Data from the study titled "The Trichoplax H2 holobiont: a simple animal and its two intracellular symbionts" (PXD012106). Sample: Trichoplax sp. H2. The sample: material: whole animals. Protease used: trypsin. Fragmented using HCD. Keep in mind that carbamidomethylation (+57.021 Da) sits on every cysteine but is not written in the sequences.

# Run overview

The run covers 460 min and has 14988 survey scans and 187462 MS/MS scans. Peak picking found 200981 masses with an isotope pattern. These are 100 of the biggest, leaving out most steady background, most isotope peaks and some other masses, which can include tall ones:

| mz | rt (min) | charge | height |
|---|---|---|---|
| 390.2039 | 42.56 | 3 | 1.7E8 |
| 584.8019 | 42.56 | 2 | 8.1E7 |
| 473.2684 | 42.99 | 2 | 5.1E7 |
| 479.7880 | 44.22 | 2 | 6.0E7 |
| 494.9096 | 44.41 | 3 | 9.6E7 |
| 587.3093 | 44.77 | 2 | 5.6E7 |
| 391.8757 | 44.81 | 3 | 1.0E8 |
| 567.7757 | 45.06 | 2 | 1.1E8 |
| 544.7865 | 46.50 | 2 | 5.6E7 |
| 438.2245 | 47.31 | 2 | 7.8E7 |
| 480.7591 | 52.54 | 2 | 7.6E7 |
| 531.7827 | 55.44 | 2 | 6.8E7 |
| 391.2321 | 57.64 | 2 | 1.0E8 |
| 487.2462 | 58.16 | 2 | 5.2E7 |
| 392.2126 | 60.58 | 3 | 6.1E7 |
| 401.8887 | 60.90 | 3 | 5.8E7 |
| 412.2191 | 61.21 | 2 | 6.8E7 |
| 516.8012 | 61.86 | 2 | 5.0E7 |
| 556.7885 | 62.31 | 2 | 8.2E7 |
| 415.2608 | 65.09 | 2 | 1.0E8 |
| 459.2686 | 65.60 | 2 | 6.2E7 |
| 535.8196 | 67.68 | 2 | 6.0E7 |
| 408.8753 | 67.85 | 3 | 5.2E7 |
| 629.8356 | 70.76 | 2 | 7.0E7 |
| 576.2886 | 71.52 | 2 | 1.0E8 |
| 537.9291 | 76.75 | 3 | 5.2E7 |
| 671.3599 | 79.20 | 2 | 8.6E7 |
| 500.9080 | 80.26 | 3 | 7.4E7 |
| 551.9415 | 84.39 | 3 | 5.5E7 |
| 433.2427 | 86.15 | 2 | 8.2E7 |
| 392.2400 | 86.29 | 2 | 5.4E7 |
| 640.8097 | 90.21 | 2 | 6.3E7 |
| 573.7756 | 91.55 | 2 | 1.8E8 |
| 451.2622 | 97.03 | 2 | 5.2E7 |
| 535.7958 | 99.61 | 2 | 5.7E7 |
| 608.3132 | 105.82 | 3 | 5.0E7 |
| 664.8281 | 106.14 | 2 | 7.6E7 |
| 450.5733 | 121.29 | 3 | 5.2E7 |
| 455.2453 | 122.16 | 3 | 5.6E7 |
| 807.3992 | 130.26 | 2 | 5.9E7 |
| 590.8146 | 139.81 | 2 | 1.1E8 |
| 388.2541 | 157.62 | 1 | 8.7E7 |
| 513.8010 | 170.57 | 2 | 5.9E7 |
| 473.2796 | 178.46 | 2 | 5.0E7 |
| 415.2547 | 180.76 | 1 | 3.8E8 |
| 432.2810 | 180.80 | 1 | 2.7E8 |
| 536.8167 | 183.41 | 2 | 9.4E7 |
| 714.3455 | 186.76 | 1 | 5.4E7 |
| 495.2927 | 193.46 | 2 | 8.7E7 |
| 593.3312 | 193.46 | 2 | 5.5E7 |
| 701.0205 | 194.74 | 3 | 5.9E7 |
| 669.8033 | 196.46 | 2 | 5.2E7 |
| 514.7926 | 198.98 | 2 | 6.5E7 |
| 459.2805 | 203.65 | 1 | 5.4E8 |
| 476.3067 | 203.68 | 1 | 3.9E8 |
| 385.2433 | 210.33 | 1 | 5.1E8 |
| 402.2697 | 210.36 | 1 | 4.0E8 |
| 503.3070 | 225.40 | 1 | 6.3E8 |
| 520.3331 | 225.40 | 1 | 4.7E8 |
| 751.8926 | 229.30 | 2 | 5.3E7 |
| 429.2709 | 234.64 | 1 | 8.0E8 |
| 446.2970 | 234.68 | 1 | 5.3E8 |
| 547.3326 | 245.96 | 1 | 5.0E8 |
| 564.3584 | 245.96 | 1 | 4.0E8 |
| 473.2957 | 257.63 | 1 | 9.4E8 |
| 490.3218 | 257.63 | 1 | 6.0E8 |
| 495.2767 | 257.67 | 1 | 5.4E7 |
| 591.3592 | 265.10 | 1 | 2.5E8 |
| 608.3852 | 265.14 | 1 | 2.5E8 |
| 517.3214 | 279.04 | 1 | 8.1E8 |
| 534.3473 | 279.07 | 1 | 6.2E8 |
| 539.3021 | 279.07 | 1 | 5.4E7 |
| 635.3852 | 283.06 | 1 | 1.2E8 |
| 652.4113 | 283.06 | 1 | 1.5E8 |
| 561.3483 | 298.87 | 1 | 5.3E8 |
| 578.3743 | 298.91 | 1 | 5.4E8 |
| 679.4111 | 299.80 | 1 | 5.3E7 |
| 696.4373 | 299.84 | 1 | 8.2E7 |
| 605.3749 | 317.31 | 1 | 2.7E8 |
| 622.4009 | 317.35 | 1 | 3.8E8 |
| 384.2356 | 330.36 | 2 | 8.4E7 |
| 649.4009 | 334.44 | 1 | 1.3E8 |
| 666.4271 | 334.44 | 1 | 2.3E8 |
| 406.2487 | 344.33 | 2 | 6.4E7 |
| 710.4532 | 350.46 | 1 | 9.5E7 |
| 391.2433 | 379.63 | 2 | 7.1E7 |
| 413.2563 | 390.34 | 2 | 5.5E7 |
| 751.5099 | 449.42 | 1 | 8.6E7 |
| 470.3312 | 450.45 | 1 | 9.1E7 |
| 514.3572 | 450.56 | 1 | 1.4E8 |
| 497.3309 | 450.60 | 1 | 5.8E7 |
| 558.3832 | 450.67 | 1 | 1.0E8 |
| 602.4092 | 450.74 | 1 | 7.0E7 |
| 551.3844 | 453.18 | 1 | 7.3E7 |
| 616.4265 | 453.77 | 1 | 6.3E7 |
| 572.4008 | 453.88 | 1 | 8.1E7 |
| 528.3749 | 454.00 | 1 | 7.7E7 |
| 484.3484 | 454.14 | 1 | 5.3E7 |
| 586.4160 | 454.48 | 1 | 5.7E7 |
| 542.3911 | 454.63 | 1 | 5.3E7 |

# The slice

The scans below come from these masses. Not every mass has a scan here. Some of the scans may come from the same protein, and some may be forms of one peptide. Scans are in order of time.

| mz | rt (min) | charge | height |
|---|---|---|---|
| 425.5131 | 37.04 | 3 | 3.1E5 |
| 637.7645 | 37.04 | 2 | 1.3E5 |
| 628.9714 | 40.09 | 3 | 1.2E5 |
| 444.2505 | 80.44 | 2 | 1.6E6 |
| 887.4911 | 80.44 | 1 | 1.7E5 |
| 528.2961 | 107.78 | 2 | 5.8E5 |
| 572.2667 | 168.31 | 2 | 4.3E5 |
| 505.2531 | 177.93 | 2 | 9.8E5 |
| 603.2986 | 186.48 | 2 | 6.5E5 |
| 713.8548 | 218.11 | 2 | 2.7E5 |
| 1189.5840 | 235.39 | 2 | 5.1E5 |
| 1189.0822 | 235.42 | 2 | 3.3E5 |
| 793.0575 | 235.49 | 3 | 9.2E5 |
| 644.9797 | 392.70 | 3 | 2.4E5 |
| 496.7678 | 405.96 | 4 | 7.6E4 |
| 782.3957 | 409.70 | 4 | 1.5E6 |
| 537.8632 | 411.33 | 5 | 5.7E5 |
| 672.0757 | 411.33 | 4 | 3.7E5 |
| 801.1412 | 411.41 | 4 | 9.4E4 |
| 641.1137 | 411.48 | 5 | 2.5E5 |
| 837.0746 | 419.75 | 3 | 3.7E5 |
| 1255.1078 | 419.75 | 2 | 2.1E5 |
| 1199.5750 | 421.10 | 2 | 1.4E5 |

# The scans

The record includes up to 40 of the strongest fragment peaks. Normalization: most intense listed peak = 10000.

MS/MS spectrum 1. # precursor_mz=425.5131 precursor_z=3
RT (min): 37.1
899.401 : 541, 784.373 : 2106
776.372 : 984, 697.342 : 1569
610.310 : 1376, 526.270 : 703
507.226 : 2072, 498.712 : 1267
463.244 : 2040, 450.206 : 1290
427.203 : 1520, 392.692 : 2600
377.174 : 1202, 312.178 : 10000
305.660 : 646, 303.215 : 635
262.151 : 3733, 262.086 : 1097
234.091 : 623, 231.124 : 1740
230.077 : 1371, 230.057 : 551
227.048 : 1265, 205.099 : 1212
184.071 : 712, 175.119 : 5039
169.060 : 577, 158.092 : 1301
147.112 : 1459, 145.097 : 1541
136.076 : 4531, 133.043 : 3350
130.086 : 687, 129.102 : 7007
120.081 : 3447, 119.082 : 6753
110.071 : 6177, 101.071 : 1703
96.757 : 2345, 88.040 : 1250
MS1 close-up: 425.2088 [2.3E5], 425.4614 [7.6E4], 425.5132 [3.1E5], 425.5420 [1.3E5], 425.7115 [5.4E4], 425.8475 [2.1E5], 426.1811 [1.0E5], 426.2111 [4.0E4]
Assignment: TCNDSSFCKR [secure]
Source protein: Neutral alpha-glucosidase AB (TRIADDRAFT_37096, B3RJS4, Trichoplax adhaerens)
Fragment ions: imm(D) (88.04), imm(F) (120.08), imm(C(cam)) (133.04), y1-NH3 (158.09), y1 (175.12), a2 (234.09), b2 (262.09), y2 (303.22), y4++ (305.66), y6++ (392.69), y7++ (450.21), y3 (463.24), y8-NH3++ (498.71), y8++ (507.23), y4 (610.31), y5 (697.34), y6 (784.37), y7 (899.40)

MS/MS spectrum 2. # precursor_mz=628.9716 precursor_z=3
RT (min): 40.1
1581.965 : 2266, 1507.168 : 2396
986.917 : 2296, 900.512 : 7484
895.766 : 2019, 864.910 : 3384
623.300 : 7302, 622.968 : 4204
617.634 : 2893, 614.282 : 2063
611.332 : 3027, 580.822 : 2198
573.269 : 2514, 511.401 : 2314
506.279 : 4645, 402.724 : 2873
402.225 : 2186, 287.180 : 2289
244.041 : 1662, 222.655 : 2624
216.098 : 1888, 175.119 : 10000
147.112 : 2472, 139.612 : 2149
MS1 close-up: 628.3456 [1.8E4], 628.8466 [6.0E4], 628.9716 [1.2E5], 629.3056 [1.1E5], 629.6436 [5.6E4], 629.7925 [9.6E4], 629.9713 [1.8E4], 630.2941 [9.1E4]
Assignment: unknown

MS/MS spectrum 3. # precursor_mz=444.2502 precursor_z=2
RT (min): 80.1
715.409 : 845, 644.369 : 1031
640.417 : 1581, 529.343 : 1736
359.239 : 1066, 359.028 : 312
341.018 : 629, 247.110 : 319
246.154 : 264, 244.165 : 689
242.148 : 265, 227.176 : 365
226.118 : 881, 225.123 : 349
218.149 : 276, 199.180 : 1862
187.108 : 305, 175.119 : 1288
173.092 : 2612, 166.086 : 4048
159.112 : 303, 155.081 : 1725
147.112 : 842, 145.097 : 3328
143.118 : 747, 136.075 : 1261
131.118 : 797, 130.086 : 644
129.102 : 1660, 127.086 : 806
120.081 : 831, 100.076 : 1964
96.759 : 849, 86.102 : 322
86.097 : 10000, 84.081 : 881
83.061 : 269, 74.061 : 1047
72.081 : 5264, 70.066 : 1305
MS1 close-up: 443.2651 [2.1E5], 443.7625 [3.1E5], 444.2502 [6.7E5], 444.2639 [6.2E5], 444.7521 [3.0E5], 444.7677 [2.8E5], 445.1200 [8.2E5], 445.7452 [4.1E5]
Assignment: ATADGLIAR [secure]
Source protein: Neutral alpha-glucosidase AB (TRIADDRAFT_37096, B3RJS4, Trichoplax adhaerens)
Fragment ions: imm(T) (74.06), imm(L/I) (86.10), a2 (145.10), b2-H2O (155.08), b2 (173.09), y1 (175.12), int LI-CO (199.18), b3-H2O (226.12), int LI (227.18), y2 (246.15), y3 (359.24), y5 (529.34), y6 (644.37), y7 (715.41)

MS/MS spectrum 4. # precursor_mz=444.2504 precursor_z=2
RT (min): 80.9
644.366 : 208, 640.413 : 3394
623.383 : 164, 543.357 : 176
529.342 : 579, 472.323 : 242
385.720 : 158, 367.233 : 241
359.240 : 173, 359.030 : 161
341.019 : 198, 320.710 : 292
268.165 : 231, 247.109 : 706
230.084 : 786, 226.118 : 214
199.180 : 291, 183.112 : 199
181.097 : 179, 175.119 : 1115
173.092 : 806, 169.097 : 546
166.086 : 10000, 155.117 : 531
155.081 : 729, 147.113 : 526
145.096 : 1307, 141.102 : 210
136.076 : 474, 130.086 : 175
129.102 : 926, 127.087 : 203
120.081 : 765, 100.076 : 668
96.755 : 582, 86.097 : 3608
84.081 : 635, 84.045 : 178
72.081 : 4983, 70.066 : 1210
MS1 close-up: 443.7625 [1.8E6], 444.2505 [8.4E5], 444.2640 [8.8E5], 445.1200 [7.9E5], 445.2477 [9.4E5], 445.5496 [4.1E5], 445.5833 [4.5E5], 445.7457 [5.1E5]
The same precursor as scan 3. The peaks in common include scan 3's b2, y1, y3, y5 and y6.
Assignment: ATADGLIAR [secure]
Source protein: Neutral alpha-glucosidase AB (TRIADDRAFT_37096, B3RJS4, Trichoplax adhaerens)
Fragment ions: imm(L/I) (86.10), a2 (145.10), b2-H2O (155.08), b2 (173.09), y1 (175.12), b3-H2O (226.12), y3 (359.24), y4 (472.32), y5 (529.34), y6 (644.37)

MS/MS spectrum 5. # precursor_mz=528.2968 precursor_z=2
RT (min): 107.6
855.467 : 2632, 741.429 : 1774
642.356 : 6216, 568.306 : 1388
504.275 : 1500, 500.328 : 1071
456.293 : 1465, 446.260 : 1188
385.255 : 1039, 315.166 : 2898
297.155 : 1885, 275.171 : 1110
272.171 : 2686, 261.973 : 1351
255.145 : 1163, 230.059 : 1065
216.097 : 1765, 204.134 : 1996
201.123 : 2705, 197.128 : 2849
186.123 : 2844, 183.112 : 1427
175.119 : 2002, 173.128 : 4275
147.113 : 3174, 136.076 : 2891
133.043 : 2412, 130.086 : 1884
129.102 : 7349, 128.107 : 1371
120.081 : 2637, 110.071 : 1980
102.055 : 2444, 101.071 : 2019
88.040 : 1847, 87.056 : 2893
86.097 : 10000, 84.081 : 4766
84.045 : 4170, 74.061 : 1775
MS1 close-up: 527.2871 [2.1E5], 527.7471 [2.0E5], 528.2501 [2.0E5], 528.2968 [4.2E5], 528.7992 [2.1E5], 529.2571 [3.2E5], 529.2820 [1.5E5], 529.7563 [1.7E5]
Assignment: VTNVDAALPR [secure]
Source protein: Beta-hexosaminidase (TRIADDRAFT_60782, B3S8X9, Trichoplax adhaerens)
Fragment ions: imm(T) (74.06), imm(L/I) (86.10), imm(N) (87.06), imm(D) (88.04), a2 (173.13), y1 (175.12), b2-H2O (183.11), b2 (201.12), int TN (216.10), y2-NH3 (255.15), y2 (272.17), b3-H2O (297.16), b3 (315.17), y3 (385.26), y4 (456.29), y6 (642.36), y7 (741.43), y8 (855.47)

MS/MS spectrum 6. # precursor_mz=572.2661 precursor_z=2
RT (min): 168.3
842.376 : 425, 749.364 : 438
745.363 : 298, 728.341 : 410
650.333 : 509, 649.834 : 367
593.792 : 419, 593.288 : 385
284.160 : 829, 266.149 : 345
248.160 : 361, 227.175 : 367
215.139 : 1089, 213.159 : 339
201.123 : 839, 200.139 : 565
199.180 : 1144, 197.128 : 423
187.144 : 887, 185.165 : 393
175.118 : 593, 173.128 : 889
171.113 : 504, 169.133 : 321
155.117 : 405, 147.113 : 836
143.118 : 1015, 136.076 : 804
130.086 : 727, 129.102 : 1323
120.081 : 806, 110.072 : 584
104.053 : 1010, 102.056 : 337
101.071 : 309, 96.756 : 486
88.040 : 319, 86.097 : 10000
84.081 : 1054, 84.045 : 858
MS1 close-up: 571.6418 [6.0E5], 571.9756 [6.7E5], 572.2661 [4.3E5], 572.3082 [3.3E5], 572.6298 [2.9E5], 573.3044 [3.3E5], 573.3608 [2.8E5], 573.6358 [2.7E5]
Assignment: GLMNFENYR [secure]
Source protein: Neutral alpha-glucosidase AB (TRIADDRAFT_37096, B3RJS4, Trichoplax adhaerens)
Fragment ions: imm(E-H2O) (84.05), imm(L/I) (86.10), imm(E) (102.06), imm(M) (104.05), imm(F) (120.08), imm(Y) (136.08), a2 (143.12), b2 (171.11), y1 (175.12), y5 (728.34), y6 (842.38)

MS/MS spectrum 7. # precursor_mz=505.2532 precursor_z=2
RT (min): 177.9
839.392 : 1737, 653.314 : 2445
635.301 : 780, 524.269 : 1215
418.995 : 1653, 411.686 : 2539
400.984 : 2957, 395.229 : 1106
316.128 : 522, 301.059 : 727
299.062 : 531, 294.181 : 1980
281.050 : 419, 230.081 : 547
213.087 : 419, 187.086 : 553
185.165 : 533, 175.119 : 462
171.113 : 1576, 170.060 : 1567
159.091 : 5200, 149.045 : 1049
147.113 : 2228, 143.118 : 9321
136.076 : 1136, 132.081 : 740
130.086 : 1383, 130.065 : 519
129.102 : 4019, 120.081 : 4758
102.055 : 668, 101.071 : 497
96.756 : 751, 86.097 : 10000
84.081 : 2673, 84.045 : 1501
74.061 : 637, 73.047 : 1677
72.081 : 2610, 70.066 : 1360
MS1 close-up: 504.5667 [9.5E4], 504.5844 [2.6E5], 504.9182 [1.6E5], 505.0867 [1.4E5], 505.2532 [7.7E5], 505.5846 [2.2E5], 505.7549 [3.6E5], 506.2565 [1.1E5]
Assignment: GLWEETFK [secure]
Source protein: Neutral alpha-glucosidase AB (TRIADDRAFT_37096, B3RJS4, Trichoplax adhaerens)
Fragment ions: imm(T) (74.06), imm(E-H2O) (84.05), imm(K-NH3) (84.08), imm(L/I) (86.10), imm(E) (102.06), imm(F) (120.08), y1-H2O (129.10), y1-NH3 (130.09), a2 (143.12), y1 (147.11), imm(W) (159.09), b2 (171.11), y2 (294.18), int WE (316.13), y3 (395.23), y6-NH3++ (411.69), y4 (524.27), y5-H2O (635.30), y5 (653.31), y6 (839.39)

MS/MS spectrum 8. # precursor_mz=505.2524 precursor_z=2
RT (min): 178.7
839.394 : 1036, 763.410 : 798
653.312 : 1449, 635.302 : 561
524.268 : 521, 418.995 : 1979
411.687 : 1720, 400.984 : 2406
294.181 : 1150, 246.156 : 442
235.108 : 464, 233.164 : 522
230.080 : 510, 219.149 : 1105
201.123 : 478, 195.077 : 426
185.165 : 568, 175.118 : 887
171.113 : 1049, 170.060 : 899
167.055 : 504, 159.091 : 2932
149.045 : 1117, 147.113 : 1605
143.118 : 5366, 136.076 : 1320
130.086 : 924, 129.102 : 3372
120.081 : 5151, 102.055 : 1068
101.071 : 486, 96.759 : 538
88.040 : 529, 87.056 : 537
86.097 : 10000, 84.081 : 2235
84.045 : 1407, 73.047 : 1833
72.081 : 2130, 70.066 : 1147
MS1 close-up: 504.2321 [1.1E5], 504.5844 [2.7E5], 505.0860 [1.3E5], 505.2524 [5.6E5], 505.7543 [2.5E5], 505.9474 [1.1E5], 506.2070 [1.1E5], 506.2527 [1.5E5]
The same precursor as scan 7. Shared peaks include that scan's b2, y1, y2, y4, y5 and y6.
Assignment: GLWEETFK [secure]
Source protein: Neutral alpha-glucosidase AB (TRIADDRAFT_37096, B3RJS4, Trichoplax adhaerens)
Fragment ions: imm(E-H2O) (84.05), imm(K-NH3) (84.08), imm(L/I) (86.10), imm(E) (102.06), imm(F) (120.08), y1-H2O (129.10), y1-NH3 (130.09), a2 (143.12), y1 (147.11), imm(W) (159.09), b2 (171.11), y2 (294.18), y6-NH3++ (411.69), y4 (524.27), y5-H2O (635.30), y5 (653.31), y6 (839.39)

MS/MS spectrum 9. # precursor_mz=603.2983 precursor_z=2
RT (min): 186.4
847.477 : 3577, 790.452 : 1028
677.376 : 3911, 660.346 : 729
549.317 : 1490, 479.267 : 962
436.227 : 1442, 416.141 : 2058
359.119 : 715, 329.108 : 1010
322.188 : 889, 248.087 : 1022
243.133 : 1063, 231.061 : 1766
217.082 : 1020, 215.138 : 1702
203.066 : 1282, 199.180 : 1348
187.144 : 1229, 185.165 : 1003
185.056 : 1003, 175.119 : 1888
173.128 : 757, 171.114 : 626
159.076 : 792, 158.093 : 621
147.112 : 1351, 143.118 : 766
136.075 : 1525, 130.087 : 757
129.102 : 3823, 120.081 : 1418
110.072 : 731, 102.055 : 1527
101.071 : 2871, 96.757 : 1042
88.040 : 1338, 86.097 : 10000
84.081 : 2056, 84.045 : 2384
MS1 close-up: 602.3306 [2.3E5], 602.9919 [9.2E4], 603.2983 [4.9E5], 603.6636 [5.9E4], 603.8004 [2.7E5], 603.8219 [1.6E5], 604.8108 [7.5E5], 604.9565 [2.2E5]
Assignment: DDQGIQLNFR [secure]
Source protein: Neutral alpha-glucosidase AB (TRIADDRAFT_37096, B3RJS4, Trichoplax adhaerens)
Fragment ions: imm(Q-NH3) (84.05), imm(L/I) (86.10), a1 (88.04), imm(Q) (101.07), imm(F) (120.08), int GI-CO (143.12), y1-NH3 (158.09), int GI (171.11), y1 (175.12), a2 (203.07), b2 (231.06), y2 (322.19), b3 (359.12), b4 (416.14), y3 (436.23), y4 (549.32), y5-NH3 (660.35), y5 (677.38), y6 (790.45), y7 (847.48)

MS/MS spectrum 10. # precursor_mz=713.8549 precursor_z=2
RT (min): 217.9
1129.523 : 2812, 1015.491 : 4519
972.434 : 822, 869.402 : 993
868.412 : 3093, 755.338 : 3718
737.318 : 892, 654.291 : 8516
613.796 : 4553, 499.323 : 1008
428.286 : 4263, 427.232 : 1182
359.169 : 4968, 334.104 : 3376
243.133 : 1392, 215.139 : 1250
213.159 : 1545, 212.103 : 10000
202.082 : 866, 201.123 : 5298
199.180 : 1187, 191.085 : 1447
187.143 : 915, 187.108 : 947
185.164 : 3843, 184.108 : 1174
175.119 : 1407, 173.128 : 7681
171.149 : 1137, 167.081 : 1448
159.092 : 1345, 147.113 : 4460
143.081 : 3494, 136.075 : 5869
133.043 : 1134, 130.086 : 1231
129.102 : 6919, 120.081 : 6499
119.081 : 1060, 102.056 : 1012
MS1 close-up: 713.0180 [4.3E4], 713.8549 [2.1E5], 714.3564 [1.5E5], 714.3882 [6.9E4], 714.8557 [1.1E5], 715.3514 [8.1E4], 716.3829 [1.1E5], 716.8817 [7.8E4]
Assignment: SIPNFLTPCYSK [secure]
Source protein: Beta-hexosaminidase (TRIADDRAFT_60782, B3S8X9, Trichoplax adhaerens)
Fragment ions: imm(F) (120.08), y1-H2O (129.10), y1-NH3 (130.09), imm(C(cam)) (133.04), imm(Y) (136.08), y1 (147.11), a2 (173.13), int PN-CO (184.11), int LT-CO (187.14), b2 (201.12), int PN (212.10), int LT (215.14), int PNF (359.17), y10++ (613.80), y5 (654.29), y6 (755.34), y8 (1015.49), y9 (1129.52)

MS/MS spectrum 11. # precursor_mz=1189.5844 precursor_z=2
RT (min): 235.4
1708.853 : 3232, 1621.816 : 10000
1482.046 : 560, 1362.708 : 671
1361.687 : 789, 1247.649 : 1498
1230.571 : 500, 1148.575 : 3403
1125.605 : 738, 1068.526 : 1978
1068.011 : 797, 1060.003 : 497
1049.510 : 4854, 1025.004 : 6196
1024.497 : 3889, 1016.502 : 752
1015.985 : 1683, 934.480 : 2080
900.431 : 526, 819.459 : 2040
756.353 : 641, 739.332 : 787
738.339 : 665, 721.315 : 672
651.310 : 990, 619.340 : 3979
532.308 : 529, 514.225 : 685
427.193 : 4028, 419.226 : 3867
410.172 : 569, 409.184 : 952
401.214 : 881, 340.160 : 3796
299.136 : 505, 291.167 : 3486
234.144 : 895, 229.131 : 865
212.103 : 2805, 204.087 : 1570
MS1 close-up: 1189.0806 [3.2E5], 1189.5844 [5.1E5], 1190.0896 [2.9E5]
Assignment: EISPNQSPYNVVDDSISIQGSK with an M+1 precursor [secure]
Source protein: Neutral alpha-glucosidase AB (TRIADDRAFT_37096, B3RJS4, Trichoplax adhaerens)
Fragment ions: int PN (212.10), y2 (234.14), y3 (291.17), int SPN (299.14), int PNQ (340.16), y4-H2O (401.21), y4 (419.23), int SPNQ (427.19), y5 (532.31), y6 (619.34), b6-H2O (651.31), b7-H2O (738.34), b7-NH3 (739.33), b7 (756.35), y8 (819.46), y9 (934.48), y19-NH3++ (1015.99), y19++ (1024.50), y19++ iso1 (1025.00), y10 (1049.51), y20++ (1068.01), y11 (1148.58), y12 (1247.65), y13 (1361.69), y15 (1621.82), y16 (1708.85)

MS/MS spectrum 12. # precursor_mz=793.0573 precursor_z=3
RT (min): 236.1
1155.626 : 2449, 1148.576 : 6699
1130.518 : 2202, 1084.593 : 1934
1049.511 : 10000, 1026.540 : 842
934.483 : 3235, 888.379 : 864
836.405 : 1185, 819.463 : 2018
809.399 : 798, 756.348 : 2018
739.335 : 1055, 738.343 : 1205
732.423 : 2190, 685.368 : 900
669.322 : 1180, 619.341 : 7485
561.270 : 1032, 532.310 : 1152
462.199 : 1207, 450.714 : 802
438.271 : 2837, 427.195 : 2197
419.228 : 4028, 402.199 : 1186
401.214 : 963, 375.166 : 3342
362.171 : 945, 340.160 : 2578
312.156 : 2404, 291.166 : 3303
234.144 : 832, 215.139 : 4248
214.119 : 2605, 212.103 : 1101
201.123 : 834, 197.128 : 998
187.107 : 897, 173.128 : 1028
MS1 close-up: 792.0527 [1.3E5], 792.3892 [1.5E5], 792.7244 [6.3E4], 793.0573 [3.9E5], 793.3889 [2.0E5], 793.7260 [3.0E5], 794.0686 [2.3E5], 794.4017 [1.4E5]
Assignment: EISPNQSPYNVVDDSISIQGSK [secure]
Source protein: Neutral alpha-glucosidase AB (TRIADDRAFT_37096, B3RJS4, Trichoplax adhaerens)
Fragment ions: int IS-CO (173.13), int IS (201.12), int PN (212.10), int NV (214.12), a2 (215.14), y2 (234.14), y3 (291.17), b3-H2O (312.16), int PNQ (340.16), int PYN (375.17), y4-H2O (401.21), y4-NH3 (402.20), y4 (419.23), int SPNQ (427.20), int SPYN (462.20), y5 (532.31), y6 (619.34), b6 (669.32), y7 (732.42), b7-H2O (738.34), b7-NH3 (739.34), b7 (756.35), y8 (819.46), y9 (934.48), y10 (1049.51), b10 (1130.52), y11 (1148.58)

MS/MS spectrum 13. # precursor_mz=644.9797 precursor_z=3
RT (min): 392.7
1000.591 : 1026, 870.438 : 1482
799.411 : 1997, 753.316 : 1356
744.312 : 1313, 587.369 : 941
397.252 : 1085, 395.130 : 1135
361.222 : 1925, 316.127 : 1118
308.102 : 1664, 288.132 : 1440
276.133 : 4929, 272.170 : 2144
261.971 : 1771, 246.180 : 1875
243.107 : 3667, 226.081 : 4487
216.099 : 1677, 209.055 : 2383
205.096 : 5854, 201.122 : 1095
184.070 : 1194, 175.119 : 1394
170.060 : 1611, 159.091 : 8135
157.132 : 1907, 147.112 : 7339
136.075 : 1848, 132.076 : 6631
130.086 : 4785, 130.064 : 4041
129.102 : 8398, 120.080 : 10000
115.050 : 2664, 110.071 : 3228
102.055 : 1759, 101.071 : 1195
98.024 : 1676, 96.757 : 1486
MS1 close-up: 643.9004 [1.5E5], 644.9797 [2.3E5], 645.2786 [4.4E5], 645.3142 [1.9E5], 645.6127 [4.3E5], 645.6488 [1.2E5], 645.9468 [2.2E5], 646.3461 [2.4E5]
Assignment: FGAIWTGDNTASWEHLK [probable]
Source protein: Neutral alpha-glucosidase AB (TRIADDRAFT_37096, B3RJS4, Trichoplax adhaerens)
Fragment ions: imm(E) (102.06), imm(H) (110.07), imm(F) (120.08), y1-H2O (129.10), y1-NH3 (130.09), y1 (147.11), imm(W) (159.09), b2 (205.10), int NT (216.10), b3 (276.13), int WT (288.13), int WE (316.13), y3 (397.25), y6 (799.41), y7 (870.44)

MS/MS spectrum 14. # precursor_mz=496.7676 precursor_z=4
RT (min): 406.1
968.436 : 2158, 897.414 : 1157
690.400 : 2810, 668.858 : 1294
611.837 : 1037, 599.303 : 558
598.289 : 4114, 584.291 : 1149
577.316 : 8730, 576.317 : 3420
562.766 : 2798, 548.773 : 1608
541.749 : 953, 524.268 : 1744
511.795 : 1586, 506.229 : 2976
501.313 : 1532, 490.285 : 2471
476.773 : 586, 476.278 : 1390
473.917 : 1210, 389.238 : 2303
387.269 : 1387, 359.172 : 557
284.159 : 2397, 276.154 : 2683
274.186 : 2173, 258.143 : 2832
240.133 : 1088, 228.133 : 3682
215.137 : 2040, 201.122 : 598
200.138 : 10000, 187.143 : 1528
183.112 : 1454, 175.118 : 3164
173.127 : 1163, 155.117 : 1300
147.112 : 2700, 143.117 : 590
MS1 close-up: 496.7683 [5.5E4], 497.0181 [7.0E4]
Assignment: RREPWLLAEANM(ox)NIVR [secure]
Source protein: Neutral alpha-glucosidase AB (TRIADDRAFT_37096, B3RJS4, Trichoplax adhaerens)
Fragment ions: y1 (175.12), y2 (274.19), y3 (387.27), b7++ (476.28), y4 (501.31), b8++ (511.80), b9++ (576.32), b10++ (611.84), b11++ (668.86)

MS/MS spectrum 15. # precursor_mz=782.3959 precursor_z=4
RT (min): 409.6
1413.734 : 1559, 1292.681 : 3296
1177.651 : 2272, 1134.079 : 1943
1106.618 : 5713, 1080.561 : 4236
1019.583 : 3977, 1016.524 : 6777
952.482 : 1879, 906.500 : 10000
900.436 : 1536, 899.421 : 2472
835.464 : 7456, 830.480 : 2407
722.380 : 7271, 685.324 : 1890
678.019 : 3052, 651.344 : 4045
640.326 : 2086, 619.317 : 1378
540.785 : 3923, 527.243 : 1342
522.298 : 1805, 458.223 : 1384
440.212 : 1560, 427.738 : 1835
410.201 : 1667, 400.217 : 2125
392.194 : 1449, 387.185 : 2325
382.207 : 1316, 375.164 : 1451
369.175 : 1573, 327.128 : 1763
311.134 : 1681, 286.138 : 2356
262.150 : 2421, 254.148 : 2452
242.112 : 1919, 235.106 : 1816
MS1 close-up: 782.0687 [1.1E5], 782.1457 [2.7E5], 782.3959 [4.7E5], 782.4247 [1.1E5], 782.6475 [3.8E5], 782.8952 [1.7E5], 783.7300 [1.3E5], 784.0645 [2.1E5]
Assignment: GPSSVGLDFSFPGVEHVYGIPEHADSLALK with an M+1 precursor [uncertain]
Source protein: Neutral alpha-glucosidase AB (TRIADDRAFT_37096, B3RJS4, Trichoplax adhaerens), if the peptide is right
Fragment ions: b3 (242.11), int PGV (254.15), int GLD (286.14), b4-H2O (311.13), int ADSL (387.19), b5-H2O (410.20), y8++ (427.74), y10++ (540.79), int PGVEHV (619.32), y19+++ (678.02), y19++ (1016.52), y10 (1080.56), y13 (1413.73)

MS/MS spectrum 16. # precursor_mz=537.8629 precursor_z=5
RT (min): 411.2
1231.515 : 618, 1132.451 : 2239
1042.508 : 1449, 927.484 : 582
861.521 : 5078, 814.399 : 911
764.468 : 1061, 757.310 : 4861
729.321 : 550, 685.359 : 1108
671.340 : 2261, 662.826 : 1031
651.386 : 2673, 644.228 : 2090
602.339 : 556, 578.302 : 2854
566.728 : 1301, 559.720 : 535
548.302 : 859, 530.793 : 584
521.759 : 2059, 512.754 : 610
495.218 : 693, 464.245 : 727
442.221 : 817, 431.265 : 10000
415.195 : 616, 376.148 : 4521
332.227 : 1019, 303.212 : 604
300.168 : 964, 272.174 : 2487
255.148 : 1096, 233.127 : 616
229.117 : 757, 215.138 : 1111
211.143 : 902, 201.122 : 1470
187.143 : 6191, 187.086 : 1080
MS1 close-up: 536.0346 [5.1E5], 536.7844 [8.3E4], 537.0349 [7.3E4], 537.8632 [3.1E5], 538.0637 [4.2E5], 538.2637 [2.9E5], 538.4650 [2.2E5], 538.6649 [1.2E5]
Assignment: FDEHDIPYDVLWLDIEHTDGKK [secure]
Source protein: Neutral alpha-glucosidase AB (TRIADDRAFT_37096, B3RJS4, Trichoplax adhaerens)
Fragment ions: y3 (332.23), int PYD (376.15), int WLD (415.20), y8++ (464.25), int EHDI (495.22), y9-H2O++ (512.75), y9++ (521.76), y5 (548.30), b9++ (566.73), y10++ (578.30), b5 (644.23), y11-NH3++ (662.83), y11++ (671.34), y6 (685.36), a6 (729.32), b6 (757.31), y7 (814.40), y8 (927.48), y9 (1042.51), b9 (1132.45), b10 (1231.52)

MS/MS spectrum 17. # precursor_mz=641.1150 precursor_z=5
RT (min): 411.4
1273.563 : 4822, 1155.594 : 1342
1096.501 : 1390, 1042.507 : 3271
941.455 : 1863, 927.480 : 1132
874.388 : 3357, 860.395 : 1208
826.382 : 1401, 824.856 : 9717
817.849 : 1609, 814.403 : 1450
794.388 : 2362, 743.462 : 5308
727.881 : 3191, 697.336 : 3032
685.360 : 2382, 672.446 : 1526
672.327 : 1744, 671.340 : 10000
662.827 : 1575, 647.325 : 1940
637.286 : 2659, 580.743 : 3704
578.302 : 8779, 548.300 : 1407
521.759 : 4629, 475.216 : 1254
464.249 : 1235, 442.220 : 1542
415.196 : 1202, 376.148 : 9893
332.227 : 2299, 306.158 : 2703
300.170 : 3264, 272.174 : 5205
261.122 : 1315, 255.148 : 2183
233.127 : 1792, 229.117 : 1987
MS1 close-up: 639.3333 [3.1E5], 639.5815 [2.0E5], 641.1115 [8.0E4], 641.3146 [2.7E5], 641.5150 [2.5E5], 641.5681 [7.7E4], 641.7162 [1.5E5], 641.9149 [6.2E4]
Compared with scan 16, the neutral mass is about 516.26 Da heavier. Recurring here: that scan's y6, y7, y8, y8++, y9, y9++, y10++ and y11++. Shifted by that mass, divided by the ion's charge: scan 16's b6 to 1273.56 (b11 here), b9++ to 824.86 (b14++ here).
Assignment: SVDSKFDEHDIPYDVLWLDIEHTDGKK [probable]
Source protein: Neutral alpha-glucosidase AB (TRIADDRAFT_37096, B3RJS4, Trichoplax adhaerens)
Fragment ions: int DI (229.12), int PY-CO (233.13), int PY (261.12), int LW-CO (272.17), int LW (300.17), y3 (332.23), int PYD (376.15), int WLD (415.20), y8++ (464.25), int PYDV (475.22), y9++ (521.76), y5 (548.30), y10++ (578.30), b10++ (580.74), b11++ (637.29), y11-NH3++ (662.83), y11++ (671.34), y6 (685.36), y12++ (727.88), y7 (814.40), b14++ (824.86), b15++ (874.39), y8 (927.48), y9 (1042.51), y10 (1155.59), b11 (1273.56)

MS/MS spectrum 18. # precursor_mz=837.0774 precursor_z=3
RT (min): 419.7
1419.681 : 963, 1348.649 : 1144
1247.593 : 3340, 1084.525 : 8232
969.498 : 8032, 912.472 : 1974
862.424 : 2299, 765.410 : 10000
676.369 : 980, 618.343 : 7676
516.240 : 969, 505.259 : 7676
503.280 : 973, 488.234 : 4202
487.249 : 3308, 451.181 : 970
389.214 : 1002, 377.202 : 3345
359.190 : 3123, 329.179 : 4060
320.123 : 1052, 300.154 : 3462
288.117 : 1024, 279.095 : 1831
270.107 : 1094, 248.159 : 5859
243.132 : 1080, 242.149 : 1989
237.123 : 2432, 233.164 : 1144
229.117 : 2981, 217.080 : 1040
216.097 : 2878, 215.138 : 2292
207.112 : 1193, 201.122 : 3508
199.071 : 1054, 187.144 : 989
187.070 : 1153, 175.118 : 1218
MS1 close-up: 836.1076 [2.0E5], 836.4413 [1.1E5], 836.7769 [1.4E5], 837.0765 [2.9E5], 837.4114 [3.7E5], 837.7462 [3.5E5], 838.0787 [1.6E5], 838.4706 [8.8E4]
Assignment: GLESFSQLIDATYDGFFIQETK [secure]
Source protein: Beta-hexosaminidase (TRIADDRAFT_60782, B3S8X9, Trichoplax adhaerens)
Fragment ions: int DA (187.07), int ES-H2O (199.07), int ID-CO (201.12), int LE-CO (215.14), int SQ (216.10), int ES (217.08), int ID (229.12), int QL (242.15), int LE (243.13), y2 (248.16), int DAT-H2O (270.11), int YD (279.10), int DAT (288.12), b3 (300.15), int DGF (320.12), int SQL (329.18), y3-H2O (359.19), y3 (377.20), int FIQ (389.21), int ESFS (451.18), y4-H2O (487.25), y4-NH3 (488.23), y4 (505.26), b5-H2O (516.24), y5 (618.34), y6 (765.41), b8 (862.42), y7 (912.47), y8 (969.50), y9 (1084.53), y10 (1247.59), y11 (1348.65), y12 (1419.68)

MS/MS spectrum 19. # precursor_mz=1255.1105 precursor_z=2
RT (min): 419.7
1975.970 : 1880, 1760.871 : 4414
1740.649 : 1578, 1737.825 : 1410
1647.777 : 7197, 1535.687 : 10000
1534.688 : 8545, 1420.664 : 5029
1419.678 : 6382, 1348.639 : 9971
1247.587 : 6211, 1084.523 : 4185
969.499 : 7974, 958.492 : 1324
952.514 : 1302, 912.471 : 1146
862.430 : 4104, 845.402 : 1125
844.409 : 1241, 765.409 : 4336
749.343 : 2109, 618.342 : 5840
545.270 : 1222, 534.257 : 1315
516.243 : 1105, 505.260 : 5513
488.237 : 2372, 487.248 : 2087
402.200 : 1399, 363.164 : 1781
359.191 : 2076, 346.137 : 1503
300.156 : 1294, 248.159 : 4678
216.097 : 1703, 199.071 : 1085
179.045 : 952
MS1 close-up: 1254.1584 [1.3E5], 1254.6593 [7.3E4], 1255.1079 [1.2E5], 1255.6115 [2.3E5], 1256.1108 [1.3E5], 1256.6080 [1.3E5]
Same neutral mass as scan 18, at another charge and at about the same time. Shared peaks include that scan's y5, y6, y7, y8, y9, y10, y11 and y12.
Assignment: GLESFSQLIDATYDGFFIQETK [secure]
Source protein: Beta-hexosaminidase (TRIADDRAFT_60782, B3S8X9, Trichoplax adhaerens)
Fragment ions: int SQ (216.10), y2 (248.16), b3 (300.16), y3-H2O (359.19), int FSQ (363.16), y4-H2O (487.25), y4-NH3 (488.24), y4 (505.26), b5-H2O (516.24), b5 (534.26), y5 (618.34), b7 (749.34), y6 (765.41), b8-H2O (844.41), b8-NH3 (845.40), b8 (862.43), y7 (912.47), b9-NH3 (958.49), y8 (969.50), y9 (1084.52), y10 (1247.59), y11 (1348.64), y12 (1419.68), y13 (1534.69), y13 iso1 (1535.69), y14 (1647.78), y15 (1760.87), y17 (1975.97)

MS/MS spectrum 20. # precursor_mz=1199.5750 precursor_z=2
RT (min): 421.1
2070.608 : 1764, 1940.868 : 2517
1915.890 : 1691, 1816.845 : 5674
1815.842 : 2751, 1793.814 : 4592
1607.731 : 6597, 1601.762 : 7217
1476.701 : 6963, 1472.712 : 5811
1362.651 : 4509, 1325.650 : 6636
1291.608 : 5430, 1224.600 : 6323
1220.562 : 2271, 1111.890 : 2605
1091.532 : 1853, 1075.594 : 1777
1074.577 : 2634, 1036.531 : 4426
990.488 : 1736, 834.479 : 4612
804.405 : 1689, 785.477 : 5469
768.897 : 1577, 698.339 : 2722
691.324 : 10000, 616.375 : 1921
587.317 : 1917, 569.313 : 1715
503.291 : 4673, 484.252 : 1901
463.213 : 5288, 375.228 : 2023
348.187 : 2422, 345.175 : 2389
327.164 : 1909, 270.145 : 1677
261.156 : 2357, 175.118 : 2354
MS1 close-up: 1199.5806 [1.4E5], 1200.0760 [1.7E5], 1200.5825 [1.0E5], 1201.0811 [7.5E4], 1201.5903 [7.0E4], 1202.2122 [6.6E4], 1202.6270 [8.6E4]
Assignment: STVGLFWMNAAETWIDIDSNK [secure]
Source protein: Neutral alpha-glucosidase AB (TRIADDRAFT_37096, B3RJS4, Trichoplax adhaerens)
Fragment ions: y2 (261.16), b3-H2O (270.15), b4-H2O (327.16), b4 (345.18), y3 (348.19), y4 (463.21), b6-H2O (587.32), y6 (691.32), y7 (804.41), y8 (990.49), y9 (1091.53), y10 (1220.56), y11 (1291.61), y12 (1362.65), y13 (1476.70), y14 (1607.73), y15 (1793.81), y16 (1940.87)

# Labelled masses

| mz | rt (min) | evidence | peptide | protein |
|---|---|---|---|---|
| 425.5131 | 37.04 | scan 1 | TCNDSSFCKR | Neutral alpha-glucosidase AB (B3RJS4) |
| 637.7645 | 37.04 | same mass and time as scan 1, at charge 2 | TCNDSSFCKR | Neutral alpha-glucosidase AB (B3RJS4) |
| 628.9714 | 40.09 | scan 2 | unknown | - |
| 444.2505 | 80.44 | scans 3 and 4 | ATADGLIAR | Neutral alpha-glucosidase AB (B3RJS4) |
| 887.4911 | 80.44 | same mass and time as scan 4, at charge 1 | ATADGLIAR | Neutral alpha-glucosidase AB (B3RJS4) |
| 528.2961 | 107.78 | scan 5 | VTNVDAALPR | Beta-hexosaminidase (B3S8X9) |
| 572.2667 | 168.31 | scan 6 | GLMNFENYR | Neutral alpha-glucosidase AB (B3RJS4) |
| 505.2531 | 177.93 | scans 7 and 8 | GLWEETFK | Neutral alpha-glucosidase AB (B3RJS4) |
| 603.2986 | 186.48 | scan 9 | DDQGIQLNFR | Neutral alpha-glucosidase AB (B3RJS4) |
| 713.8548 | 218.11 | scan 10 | SIPNFLTPCYSK | Beta-hexosaminidase (B3S8X9) |
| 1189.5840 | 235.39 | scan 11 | EISPNQSPYNVVDDSISIQGSK with an M+1 precursor | Neutral alpha-glucosidase AB (B3RJS4) |
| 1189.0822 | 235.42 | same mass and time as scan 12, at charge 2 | EISPNQSPYNVVDDSISIQGSK | Neutral alpha-glucosidase AB (B3RJS4) |
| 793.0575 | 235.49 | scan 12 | EISPNQSPYNVVDDSISIQGSK | Neutral alpha-glucosidase AB (B3RJS4) |
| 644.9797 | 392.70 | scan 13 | FGAIWTGDNTASWEHLK | Neutral alpha-glucosidase AB (B3RJS4) |
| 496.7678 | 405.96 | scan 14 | RREPWLLAEANM(ox)NIVR | Neutral alpha-glucosidase AB (B3RJS4) |
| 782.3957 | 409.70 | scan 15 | GPSSVGLDFSFPGVEHVYGIPEHADSLALK with an M+1 precursor (uncertain) | Neutral alpha-glucosidase AB (B3RJS4), if the peptide is right |
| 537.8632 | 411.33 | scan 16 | FDEHDIPYDVLWLDIEHTDGKK | Neutral alpha-glucosidase AB (B3RJS4) |
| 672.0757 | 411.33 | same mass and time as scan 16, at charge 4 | FDEHDIPYDVLWLDIEHTDGKK | Neutral alpha-glucosidase AB (B3RJS4) |
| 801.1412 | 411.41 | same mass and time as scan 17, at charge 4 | SVDSKFDEHDIPYDVLWLDIEHTDGKK | Neutral alpha-glucosidase AB (B3RJS4) |
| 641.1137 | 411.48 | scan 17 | SVDSKFDEHDIPYDVLWLDIEHTDGKK | Neutral alpha-glucosidase AB (B3RJS4) |
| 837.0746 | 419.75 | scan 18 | GLESFSQLIDATYDGFFIQETK | Beta-hexosaminidase (B3S8X9) |
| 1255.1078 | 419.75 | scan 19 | GLESFSQLIDATYDGFFIQETK | Beta-hexosaminidase (B3S8X9) |
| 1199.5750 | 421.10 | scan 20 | STVGLFWMNAAETWIDIDSNK | Neutral alpha-glucosidase AB (B3RJS4) |

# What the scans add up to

- Scans 1, 3, 4, 6, 7, 8, 9, 11, 12, 13, 14, 16, 17 and 20: 11 peptides of Neutral alpha-glucosidase AB (TRIADDRAFT_37096, B3RJS4, Trichoplax adhaerens). These scans cover residues 36-45, 48-69, 130-139, 168-176, 226-233, 311-331, 413-439, 584-592, 613-629 and 685-700 of its 947 residues. Scan 15 may belong here too.
- Scans 5, 10, 18 and 19: 3 peptides of Beta-hexosaminidase (TRIADDRAFT_60782, B3S8X9, Trichoplax adhaerens). These scans cover residues 84-105, 212-223 and 432-441 of its 482 residues.